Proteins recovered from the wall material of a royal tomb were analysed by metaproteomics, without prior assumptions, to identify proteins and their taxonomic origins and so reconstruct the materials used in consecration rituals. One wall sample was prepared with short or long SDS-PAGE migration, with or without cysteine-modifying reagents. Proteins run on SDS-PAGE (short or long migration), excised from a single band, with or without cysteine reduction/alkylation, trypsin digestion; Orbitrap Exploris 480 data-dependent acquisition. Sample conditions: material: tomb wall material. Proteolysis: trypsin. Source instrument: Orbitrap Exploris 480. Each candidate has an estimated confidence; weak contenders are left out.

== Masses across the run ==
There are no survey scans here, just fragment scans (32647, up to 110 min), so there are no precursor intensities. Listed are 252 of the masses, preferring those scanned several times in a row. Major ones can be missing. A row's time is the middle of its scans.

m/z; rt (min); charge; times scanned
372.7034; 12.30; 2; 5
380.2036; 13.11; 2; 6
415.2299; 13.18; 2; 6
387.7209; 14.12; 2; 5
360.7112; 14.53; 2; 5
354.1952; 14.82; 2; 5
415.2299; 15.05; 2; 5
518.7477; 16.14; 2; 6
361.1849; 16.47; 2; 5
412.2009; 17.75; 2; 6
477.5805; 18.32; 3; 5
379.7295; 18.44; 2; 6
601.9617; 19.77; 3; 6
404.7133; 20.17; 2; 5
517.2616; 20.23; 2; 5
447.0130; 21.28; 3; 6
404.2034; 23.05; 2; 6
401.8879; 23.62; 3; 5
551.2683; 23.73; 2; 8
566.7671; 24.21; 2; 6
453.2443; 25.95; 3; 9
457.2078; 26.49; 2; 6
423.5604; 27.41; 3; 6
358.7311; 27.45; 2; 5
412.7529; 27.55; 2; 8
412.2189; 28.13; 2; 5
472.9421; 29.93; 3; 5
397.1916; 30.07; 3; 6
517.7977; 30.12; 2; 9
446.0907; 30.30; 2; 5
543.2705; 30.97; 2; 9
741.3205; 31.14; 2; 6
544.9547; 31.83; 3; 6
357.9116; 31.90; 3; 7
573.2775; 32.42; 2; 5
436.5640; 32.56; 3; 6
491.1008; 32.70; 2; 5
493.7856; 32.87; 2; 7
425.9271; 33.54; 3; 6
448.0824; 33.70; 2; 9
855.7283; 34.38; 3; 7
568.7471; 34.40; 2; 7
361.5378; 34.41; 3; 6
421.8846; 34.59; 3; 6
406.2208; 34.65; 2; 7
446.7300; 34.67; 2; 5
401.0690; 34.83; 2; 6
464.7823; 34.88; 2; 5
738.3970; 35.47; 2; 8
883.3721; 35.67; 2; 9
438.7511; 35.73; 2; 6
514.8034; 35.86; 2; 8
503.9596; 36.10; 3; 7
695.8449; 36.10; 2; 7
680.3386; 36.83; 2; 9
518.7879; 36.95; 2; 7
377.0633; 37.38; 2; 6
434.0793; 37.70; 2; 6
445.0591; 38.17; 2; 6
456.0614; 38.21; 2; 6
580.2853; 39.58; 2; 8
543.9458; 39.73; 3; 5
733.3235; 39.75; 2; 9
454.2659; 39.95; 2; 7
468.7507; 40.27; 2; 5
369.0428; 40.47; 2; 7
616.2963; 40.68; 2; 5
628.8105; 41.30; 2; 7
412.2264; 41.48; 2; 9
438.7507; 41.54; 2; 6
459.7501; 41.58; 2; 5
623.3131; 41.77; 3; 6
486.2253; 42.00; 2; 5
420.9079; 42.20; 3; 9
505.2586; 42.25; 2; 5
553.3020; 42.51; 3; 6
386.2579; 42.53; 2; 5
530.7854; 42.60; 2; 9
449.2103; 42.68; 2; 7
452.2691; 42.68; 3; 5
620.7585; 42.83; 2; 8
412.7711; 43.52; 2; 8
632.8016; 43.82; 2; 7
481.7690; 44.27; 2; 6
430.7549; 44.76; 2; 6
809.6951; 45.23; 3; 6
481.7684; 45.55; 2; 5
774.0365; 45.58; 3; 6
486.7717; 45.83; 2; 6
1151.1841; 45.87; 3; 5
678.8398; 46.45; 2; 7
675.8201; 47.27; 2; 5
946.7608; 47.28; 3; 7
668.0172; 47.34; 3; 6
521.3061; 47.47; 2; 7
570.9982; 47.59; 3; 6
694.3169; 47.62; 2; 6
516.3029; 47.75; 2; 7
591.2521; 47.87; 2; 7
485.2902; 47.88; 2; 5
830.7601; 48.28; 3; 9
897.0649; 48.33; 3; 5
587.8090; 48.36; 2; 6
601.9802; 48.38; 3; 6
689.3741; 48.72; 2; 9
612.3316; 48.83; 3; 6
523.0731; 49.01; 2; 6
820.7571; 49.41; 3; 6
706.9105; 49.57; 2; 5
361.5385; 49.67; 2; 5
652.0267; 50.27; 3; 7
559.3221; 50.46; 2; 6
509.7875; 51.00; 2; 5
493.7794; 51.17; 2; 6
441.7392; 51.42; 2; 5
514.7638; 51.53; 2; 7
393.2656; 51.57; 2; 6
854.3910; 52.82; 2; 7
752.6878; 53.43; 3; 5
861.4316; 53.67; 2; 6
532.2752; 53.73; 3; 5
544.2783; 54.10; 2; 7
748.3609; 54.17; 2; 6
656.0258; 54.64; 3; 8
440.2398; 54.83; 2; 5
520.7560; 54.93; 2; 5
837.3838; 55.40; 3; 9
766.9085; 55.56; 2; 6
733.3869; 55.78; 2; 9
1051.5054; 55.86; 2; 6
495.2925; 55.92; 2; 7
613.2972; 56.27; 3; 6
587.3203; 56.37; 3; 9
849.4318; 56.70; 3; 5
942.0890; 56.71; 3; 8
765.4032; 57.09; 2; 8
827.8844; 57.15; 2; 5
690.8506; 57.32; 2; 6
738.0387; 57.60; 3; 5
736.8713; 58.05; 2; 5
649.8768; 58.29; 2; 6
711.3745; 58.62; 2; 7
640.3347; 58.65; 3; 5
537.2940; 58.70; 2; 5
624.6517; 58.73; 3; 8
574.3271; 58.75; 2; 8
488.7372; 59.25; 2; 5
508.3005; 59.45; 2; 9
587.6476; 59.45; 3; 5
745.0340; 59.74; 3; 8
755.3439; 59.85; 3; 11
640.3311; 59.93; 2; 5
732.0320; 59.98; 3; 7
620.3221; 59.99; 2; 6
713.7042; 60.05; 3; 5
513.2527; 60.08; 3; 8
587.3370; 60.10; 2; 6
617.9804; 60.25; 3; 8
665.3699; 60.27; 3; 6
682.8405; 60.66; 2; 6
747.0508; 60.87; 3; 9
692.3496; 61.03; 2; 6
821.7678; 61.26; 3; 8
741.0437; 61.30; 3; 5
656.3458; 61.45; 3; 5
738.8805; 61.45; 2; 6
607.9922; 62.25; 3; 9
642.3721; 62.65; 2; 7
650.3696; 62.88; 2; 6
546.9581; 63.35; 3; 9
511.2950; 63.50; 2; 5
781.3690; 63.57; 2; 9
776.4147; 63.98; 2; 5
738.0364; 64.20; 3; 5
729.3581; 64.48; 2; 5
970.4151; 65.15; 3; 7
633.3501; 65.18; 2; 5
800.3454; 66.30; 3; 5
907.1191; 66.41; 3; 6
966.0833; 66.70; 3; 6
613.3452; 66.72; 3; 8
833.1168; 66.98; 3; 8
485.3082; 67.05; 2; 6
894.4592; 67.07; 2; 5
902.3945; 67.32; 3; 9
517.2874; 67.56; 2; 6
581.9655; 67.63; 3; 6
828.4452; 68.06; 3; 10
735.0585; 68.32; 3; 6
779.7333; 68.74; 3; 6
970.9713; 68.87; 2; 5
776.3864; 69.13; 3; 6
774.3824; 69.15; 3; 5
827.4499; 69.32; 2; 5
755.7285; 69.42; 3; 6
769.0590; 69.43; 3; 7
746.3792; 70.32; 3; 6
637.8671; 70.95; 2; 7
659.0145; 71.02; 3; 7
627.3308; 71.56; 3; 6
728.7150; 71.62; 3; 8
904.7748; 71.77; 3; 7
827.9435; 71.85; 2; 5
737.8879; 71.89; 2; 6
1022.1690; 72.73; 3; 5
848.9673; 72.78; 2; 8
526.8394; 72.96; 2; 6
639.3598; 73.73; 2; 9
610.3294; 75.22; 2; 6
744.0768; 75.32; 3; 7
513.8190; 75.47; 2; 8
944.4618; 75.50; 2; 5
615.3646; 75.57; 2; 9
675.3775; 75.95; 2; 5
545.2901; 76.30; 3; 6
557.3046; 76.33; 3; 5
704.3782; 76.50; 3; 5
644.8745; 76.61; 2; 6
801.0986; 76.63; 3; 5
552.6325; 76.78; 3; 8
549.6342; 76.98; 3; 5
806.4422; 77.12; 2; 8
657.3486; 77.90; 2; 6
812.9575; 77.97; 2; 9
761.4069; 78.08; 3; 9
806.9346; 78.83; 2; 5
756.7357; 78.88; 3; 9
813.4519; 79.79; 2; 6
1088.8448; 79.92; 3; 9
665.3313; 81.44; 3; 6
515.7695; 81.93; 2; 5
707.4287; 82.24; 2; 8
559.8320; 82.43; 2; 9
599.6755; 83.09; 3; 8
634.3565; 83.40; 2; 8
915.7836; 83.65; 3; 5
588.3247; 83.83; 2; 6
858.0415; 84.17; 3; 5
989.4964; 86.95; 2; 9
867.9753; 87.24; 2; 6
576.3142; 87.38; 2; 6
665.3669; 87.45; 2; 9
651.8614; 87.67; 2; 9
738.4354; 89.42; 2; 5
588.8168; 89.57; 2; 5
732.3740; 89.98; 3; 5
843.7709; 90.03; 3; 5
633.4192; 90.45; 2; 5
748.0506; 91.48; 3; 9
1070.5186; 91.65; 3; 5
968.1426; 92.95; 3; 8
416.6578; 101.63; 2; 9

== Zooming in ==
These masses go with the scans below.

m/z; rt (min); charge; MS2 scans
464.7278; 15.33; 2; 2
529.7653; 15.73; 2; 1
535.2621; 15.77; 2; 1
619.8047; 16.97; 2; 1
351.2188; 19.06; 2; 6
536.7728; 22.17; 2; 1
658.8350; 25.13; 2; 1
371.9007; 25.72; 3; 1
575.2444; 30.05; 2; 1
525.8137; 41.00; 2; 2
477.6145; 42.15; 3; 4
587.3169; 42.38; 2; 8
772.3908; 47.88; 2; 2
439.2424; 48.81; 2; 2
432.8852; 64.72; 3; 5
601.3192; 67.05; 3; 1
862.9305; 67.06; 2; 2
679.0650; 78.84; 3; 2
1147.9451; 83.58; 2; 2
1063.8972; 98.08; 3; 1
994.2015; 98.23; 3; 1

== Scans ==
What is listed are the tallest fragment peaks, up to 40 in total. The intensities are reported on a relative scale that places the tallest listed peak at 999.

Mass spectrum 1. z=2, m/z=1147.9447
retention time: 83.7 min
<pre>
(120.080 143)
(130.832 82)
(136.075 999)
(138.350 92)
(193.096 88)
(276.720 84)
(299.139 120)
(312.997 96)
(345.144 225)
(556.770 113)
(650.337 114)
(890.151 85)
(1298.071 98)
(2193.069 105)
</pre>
Candidates, best first: {"SLYGC[+57.0215]GYGC[+57.0215]GSGYGSGFGYYY": "60%", "something unlisted": "40%"}
Fragment matches: immonium Y (136.075), y2 (345.144), immonium F (120.080)

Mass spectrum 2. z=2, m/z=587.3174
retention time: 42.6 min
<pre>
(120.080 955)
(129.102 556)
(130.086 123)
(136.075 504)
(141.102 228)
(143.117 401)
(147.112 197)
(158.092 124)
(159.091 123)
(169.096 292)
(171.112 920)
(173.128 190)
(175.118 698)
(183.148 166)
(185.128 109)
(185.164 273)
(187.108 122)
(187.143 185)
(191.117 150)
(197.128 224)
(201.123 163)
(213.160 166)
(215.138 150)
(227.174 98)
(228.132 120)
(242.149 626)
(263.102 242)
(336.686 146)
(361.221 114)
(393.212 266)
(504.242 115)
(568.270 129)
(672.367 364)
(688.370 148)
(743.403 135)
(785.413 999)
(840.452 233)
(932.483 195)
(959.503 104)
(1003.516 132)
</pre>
Candidates, best first: {"VAAFPALNGDAK": "99%"}
Fragment matches: y8 (785.413), immonium F (120.080), b2 (171.112), b3 (242.149), y1-H2O (129.102), a2 (143.117), int(PA) (169.096), y8 2+ (393.212), int(PA-CO) (141.102), y1 (147.112), y9 (932.483), y2-NH3 (201.123), y7 (688.370), y10 (1003.516), int(PALNGD) (568.270), y1-NH3 (130.086), int(LN) (228.132), y5 (504.242), int(AL) (185.128)

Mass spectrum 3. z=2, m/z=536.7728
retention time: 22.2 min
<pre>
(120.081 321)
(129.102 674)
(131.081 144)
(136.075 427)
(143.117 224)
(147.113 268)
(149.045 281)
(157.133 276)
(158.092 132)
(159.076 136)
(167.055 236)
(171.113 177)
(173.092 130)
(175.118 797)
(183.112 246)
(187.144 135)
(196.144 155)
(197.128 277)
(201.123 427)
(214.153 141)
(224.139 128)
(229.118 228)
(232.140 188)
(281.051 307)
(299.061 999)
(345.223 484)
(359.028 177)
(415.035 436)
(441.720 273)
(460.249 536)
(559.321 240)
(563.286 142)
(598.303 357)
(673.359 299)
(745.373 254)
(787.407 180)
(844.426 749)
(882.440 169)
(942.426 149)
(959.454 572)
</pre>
Candidates, best first: {"LDGNNAE[+14.0157]LGR": "90%"}
Fragment matches: y1 (175.118), y8 (844.426), y9 (959.454), y3 (345.223), a2 (201.123), y6 (673.359), y5 (559.321), b2 (229.118), y2 (232.140), y7 (787.407), y9-NH3 (942.426), y1-NH3 (158.092)

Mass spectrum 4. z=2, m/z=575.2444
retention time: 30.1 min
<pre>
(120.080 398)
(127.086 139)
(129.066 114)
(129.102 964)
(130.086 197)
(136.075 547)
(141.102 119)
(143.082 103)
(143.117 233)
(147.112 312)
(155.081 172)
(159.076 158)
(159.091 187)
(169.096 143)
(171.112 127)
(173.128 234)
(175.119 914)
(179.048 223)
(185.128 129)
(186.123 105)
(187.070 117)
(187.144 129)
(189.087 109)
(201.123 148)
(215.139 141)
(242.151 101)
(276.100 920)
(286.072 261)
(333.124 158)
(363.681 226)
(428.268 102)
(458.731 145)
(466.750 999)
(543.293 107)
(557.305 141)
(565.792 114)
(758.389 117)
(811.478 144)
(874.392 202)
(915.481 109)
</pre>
Candidates, best first: {"KLWDNC[+57.0215]GPC[+57.0215]": "99%"}
Fragment matches: y2 (276.100), y1 (179.048), b7 (874.392), immonium W (159.091), y3 (333.124), b4 (543.293), b3 (428.268)

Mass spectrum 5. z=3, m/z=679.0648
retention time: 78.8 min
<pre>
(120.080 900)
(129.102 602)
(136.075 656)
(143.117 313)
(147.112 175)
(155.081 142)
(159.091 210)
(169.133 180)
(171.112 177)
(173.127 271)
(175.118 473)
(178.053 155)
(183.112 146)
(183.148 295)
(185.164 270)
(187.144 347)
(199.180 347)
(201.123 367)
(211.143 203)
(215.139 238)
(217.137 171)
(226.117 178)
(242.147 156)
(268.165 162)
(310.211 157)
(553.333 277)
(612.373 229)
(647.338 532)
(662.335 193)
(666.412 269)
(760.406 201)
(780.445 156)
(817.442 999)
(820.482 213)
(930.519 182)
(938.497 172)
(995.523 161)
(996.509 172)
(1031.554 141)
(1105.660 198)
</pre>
Candidates, best first: {"DKPLVIPGIATIGIGNTVEK": "90%"}
Fragment matches: y8 (817.442), y1-H2O (129.102), y6 (647.338), b5 (553.333), b6 (666.412), b8 (820.482), y7 (760.406), b11 (1105.660), y9 (930.519), b2-H2O (226.117), y1 (147.112), b5-H2O 2+ (268.165), int(PLV) (310.211), b16 2+ (780.445), int(GIA) (242.147), y10 (1031.554)

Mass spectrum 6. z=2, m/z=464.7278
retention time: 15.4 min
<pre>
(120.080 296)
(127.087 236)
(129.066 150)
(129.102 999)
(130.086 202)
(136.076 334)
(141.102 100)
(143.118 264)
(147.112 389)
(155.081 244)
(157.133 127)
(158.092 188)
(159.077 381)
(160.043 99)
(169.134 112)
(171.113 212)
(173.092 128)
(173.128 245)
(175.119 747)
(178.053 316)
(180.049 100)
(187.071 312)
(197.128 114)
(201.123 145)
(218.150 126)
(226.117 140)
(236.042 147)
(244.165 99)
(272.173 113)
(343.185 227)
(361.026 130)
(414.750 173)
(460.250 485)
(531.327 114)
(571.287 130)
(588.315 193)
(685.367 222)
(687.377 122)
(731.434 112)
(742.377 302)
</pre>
Candidates, best first: {"GEGPQNQAK": "99%"}
Fragment matches: y1-H2O (129.102), y4 (460.250), y1 (147.112), a2 (159.077), b2 (187.071), y7 (742.377), y6 2+ (343.185), y6 (685.367), y1-NH3 (130.086), y5 (588.315), y2-NH3 (201.123), y5-NH3 (571.287), y2 (218.150)

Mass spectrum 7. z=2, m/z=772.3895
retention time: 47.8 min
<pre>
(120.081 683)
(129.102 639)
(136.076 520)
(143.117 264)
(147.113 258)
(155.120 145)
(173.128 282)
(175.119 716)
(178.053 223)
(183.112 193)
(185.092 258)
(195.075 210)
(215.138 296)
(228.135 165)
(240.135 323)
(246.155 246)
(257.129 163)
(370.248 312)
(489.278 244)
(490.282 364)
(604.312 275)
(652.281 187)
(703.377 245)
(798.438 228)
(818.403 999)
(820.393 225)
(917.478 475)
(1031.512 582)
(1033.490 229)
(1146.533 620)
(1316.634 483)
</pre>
Candidates, best first: {"AGVGLDNVDVDAATAR": "99%"}
Fragment matches: y8 (818.403), y1 (175.119), y11 (1146.533), y10 (1031.512), y13 (1316.634), y9 (917.478), y6 (604.312), y2 (246.155), y7 (703.377), y5 (489.278), b3 (228.135)

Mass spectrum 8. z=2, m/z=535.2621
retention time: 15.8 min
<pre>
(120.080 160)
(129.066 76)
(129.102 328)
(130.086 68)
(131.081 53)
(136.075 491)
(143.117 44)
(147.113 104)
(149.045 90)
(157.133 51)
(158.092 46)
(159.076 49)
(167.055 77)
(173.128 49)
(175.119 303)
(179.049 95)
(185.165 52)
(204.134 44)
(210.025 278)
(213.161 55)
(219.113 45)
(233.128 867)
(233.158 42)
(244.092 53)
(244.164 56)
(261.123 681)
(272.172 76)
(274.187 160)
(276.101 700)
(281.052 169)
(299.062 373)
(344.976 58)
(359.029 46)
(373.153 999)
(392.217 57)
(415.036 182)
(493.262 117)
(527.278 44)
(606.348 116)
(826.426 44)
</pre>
Candidates, best first: {"AGDGYITTSGK": "99%"}
Fragment matches: immonium Y (136.075), y1-H2O (129.102), y5 (493.262), y6 (606.348), y1 (147.113), b2 (129.066), y1-NH3 (130.086), y4 (392.217), b3 (244.092), y2 (204.134), y8 (826.426)

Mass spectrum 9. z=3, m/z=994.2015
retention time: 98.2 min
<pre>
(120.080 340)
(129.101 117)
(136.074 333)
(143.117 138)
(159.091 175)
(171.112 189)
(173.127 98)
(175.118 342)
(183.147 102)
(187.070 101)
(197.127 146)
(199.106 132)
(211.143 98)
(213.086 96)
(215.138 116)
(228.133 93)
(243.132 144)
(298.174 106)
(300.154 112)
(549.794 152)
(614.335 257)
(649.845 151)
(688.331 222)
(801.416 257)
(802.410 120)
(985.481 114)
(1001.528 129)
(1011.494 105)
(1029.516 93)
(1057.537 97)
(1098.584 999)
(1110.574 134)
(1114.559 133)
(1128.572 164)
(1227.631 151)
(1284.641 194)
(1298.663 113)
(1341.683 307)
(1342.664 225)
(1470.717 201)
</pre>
Candidates, best first: {"AVGIDLGTTNSVVAVLEGGEPTVIANAEGAR": "90%"}
Fragment matches: y11 (1098.584), y1 (175.118), y14 (1341.683), y8 (801.416), y7 (688.331), y15 (1470.717), y13 (1284.641), b2 (171.112), b12 (1128.572), y11 2+ (549.794), y12 (1227.631), int(LE) (243.132), a2 (143.117), b12-H2O (1110.574), int(PT) (199.106), y10 (1001.528), int(LE-CO) (215.138), int(LEG) (300.154), int(PTV) (298.174), b11-H2O (1011.494), int(EG) (187.070), b11 (1029.516), b3 (228.133)

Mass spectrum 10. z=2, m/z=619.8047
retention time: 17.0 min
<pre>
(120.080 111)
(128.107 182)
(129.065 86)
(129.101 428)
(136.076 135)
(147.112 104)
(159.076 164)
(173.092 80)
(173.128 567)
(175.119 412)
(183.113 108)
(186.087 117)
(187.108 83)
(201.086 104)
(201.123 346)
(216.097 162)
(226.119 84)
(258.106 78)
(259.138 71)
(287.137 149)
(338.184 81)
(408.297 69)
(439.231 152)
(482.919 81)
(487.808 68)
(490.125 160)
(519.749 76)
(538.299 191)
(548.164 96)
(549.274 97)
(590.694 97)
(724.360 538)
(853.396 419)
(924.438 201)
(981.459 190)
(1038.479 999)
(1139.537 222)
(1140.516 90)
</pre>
Candidates, best first: {"VTGGAEGEVTYR": "99%"}
Fragment matches: y10 (1038.479), a2 (173.128), y6 (724.360), y7 (853.396), y1 (175.119), b2 (201.123), y11 (1139.537), y8 (924.438), y4 (538.299), y9 (981.459), int(TG) (159.076), int(TGG) (216.097), y3 (439.231), int(TGGA) (287.137), immonium Y (136.076), int(GGA) (186.087), b2-H2O (183.113), int(AE) (201.086), int(GA) (129.065), y2 (338.184), int(AE-CO) (173.092), int(GAE) (258.106), y10 2+ (519.749)

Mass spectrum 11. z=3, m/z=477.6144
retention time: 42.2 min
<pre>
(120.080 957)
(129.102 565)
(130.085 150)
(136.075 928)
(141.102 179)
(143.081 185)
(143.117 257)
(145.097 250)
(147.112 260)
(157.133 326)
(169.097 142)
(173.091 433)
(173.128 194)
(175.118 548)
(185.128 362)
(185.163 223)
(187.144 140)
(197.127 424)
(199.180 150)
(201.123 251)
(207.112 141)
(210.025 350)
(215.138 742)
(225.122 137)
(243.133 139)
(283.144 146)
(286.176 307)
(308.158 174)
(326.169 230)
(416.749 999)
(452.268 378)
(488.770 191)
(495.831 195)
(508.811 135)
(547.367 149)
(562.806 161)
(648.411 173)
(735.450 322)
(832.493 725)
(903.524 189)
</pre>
Candidates, best first: {"EITALAPSIM[+15.9949]KIK": "99%"}
Fragment matches: y7 2+ (416.749), a2 (215.138), y7 (832.493), y1-H2O (129.102), y8 2+ (452.268), int(ITA) (286.176), y1 (147.112), b3-H2O (326.169), y8 (903.524), y5 (648.411), y1-NH3 (130.085), b2 (243.133), b2-H2O (225.122), y9 2+ (508.811)

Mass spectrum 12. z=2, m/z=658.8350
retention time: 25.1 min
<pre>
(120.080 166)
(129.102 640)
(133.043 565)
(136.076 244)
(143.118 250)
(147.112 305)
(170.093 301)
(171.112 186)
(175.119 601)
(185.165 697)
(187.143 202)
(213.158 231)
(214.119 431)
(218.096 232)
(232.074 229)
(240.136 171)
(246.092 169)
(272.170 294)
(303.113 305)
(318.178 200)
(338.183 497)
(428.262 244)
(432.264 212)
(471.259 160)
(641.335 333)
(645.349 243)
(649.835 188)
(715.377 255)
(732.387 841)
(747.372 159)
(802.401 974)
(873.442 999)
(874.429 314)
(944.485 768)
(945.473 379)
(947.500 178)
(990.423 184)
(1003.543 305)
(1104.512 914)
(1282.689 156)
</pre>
Candidates, best first: {"VLC[+57.0215]AASASEGVPR": "99%"}
Fragment matches: y9 (873.442), y8 (802.401), y11 (1104.512), y10 (944.485), a2 (185.165), y1 (175.119), immonium C(cam) (133.043), int(C[+57.0215]AA) (303.113), y2 (272.170), y7 (715.377), y4 (428.262), b2 (213.158), int(C[+57.0215]A) (232.074), parent-H2O 2+ (649.835)

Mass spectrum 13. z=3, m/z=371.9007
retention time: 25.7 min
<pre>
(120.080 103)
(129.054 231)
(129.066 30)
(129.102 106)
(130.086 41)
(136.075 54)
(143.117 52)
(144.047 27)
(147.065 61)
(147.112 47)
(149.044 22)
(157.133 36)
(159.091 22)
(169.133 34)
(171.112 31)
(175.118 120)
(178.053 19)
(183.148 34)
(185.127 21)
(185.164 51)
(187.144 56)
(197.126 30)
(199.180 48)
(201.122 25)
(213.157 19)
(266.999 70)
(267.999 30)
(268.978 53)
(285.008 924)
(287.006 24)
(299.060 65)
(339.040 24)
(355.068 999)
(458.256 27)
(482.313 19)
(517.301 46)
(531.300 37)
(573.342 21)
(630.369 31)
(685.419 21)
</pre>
Candidates, best first: {"ITTIKVPVDK": "90%"}
Fragment matches: y1-H2O (129.102), a2 (187.144), y1 (147.112), y1-NH3 (130.086), b2-H2O (197.126), y4 (458.256), y6 (685.419)

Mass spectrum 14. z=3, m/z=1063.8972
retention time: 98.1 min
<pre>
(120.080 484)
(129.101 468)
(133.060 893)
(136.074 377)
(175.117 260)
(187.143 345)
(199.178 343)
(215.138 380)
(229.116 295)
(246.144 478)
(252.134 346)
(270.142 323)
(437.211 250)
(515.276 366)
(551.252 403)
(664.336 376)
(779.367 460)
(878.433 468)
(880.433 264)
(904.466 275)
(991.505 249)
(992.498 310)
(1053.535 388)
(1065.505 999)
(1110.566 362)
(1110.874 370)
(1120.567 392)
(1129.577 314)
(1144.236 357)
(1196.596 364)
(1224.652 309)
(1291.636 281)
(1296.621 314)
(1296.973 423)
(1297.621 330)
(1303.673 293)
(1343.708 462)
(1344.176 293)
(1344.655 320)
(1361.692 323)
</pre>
Candidates, best first: {"LGEHNIN[+0.9840]VLEGNEQFIDAANIIKHPKFK": "90%"}
Fragment matches: immonium F (120.080), y1-H2O (129.101), b8 (878.433), b7 (779.367), b5 (551.252), b10 (1120.567), b6 (664.336), b12 (1291.636), b4 (437.211), b9 (991.505)

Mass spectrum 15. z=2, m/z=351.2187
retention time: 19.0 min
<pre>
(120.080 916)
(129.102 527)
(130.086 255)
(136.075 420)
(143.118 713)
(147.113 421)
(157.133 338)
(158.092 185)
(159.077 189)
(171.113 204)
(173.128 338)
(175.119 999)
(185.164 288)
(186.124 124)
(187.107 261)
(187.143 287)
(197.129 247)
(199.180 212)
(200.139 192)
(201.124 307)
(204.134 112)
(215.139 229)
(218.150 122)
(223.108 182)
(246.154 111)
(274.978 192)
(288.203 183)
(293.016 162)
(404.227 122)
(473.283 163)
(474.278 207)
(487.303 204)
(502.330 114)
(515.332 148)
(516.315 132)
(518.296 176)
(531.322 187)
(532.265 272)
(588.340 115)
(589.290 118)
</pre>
Candidates, best first: {"LGATALR": "50%", "something unlisted": "50%"}
Fragment matches: y1 (175.119), a2 (143.118), b2 (171.113), y5 (531.322), y1-NH3 (158.092), y2 (288.203), y6 (588.340)

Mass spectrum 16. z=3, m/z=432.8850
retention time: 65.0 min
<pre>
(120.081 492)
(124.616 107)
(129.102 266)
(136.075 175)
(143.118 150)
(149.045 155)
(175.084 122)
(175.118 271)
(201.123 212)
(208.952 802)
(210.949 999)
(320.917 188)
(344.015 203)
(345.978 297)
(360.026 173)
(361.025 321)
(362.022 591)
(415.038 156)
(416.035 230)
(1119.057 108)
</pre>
Candidates, best first: none found

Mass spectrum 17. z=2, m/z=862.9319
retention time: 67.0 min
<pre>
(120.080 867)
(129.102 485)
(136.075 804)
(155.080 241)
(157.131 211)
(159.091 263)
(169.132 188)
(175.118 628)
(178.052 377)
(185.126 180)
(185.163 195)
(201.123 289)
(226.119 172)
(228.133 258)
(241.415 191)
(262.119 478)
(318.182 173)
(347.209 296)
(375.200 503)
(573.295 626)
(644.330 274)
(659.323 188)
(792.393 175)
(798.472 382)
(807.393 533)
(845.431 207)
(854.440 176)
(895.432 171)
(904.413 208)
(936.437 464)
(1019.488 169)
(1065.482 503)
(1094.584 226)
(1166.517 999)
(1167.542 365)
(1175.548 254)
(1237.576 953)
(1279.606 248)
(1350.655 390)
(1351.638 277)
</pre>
Candidates, best first: {"GGFILATEEYAPSVDR": "99%"}
Fragment matches: y10 (1166.517), y11 (1237.576), immonium F (120.080), immonium Y (136.075), y1 (175.118), y5 (573.295), y7 (807.393), y9 (1065.482), b4 (375.200), b3 (262.119), y8 (936.437), y12 (1350.655), y6 (644.330), int(LA-CO) (157.131), int(LA) (185.126), int(GFI) (318.182)

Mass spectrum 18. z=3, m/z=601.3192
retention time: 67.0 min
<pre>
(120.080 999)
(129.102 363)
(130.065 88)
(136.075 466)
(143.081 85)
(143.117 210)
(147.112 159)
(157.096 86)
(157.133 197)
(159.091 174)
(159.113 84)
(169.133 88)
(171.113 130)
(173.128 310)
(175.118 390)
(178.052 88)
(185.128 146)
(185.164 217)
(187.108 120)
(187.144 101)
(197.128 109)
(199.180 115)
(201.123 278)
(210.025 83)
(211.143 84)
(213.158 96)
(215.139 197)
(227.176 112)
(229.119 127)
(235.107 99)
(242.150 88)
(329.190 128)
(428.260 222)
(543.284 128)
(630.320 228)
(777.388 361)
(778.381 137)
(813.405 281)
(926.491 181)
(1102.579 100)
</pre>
Candidates, best first: {"KANDVVADLVFSDVPGR": "99%"}
Fragment matches: immonium F (120.080), y1 (175.118), y7 (777.388), b8 (813.405), y6 (630.320), y4 (428.260), b9 (926.491), y5 (543.284), y3 (329.190)

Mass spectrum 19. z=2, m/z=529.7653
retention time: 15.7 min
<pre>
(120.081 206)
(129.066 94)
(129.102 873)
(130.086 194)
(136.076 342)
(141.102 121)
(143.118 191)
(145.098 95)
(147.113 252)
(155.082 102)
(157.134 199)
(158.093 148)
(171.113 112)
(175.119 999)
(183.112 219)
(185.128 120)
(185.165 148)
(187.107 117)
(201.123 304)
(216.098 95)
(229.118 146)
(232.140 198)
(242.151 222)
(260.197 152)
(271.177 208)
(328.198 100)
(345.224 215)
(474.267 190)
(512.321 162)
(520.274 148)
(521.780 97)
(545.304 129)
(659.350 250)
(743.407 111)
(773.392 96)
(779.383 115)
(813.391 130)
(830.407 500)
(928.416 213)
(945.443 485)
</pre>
Against scan 3, this peptide measures about 14.01 Da lighter. The peaks in common include scan 3's b2, y1, y2 and y3. Shifted by that mass: scan 3's y5 to 545.304, y6 to 659.350, y7 to 773.392, y8 to 830.407, y9 to 945.443.
Candidates, best first: {"LDGNNAELGR": "99%"}
Fragment matches: y1 (175.119), y8 (830.407), y9 (945.443), a2 (201.123), y6 (659.350), y3 (345.224), y9-NH3 (928.416), y2 (232.140), int(LG-CO) (143.118), y4 (474.267), y1-NH3 (158.093), b2 (229.118), y8-NH3 (813.391), y5 (545.304), int(LG) (171.113), y3-NH3 (328.198), y7 (773.392)

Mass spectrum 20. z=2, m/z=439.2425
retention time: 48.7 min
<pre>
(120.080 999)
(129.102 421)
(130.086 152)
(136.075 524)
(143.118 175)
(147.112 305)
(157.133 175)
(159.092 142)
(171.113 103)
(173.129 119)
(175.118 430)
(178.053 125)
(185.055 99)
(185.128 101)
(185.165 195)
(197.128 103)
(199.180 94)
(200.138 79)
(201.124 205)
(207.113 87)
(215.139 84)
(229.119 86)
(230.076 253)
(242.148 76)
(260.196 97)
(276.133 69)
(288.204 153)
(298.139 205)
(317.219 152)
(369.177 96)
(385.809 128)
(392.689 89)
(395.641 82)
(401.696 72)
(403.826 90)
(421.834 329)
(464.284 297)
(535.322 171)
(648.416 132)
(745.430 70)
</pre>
Candidates, best first: {"DNLAFGLK": "95%"}
Fragment matches: immonium F (120.080), y1-H2O (129.102), y1 (147.112), y4 (464.284), b2 (230.076), y5 (535.322), y1-NH3 (130.086), y3 (317.219), y2 (260.196), int(AFG) (276.133)

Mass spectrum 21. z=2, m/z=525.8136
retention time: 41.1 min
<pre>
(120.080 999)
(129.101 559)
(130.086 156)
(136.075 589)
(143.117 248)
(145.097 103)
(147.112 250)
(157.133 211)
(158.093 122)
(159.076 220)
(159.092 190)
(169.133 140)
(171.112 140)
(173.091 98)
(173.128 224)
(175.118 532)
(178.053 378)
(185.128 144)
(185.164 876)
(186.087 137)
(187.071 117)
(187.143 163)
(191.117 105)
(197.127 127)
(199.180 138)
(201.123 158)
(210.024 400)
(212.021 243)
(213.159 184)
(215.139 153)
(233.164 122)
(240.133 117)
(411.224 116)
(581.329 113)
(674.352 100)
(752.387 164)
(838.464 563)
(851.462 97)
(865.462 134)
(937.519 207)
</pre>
Candidates, best first: {"IVGSLGIYTK": "99%"}
Fragment matches: a2 (185.164), immonium Y (136.075), y8 (838.464), y1-H2O (129.101), y1 (147.112), y9 (937.519), b2 (213.159), y1-NH3 (130.086), y3 (411.224), y5 (581.329)

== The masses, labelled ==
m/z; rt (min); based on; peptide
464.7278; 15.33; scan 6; GEGPQNQAK
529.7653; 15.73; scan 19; LDGNNAELGR
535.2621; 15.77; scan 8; AGDGYITTSGK
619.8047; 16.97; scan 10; VTGGAEGEVTYR
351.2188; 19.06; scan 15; LGATALR (uncertain)
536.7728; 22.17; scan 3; LDGNNAE[+14.0157]LGR
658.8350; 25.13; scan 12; VLC[+57.0215]AASASEGVPR
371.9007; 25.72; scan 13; ITTIKVPVDK
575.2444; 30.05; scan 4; KLWDNC[+57.0215]GPC[+57.0215]
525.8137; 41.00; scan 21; IVGSLGIYTK
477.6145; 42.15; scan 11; EITALAPSIM[+15.9949]KIK
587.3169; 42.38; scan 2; VAAFPALNGDAK
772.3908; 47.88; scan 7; AGVGLDNVDVDAATAR
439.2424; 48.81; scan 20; DNLAFGLK
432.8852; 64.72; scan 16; unknown
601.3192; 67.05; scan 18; KANDVVADLVFSDVPGR
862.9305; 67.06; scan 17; GGFILATEEYAPSVDR
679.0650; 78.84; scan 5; DKPLVIPGIATIGIGNTVEK
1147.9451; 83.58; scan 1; SLYGC[+57.0215]GYGC[+57.0215]GSGYGSGFGYYY (uncertain)
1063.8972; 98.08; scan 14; LGEHNIN[+0.9840]VLEGNEQFIDAANIIKHPKFK
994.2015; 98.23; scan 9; AVGIDLGTTNSVVAVLEGGEPTVIANAEGAR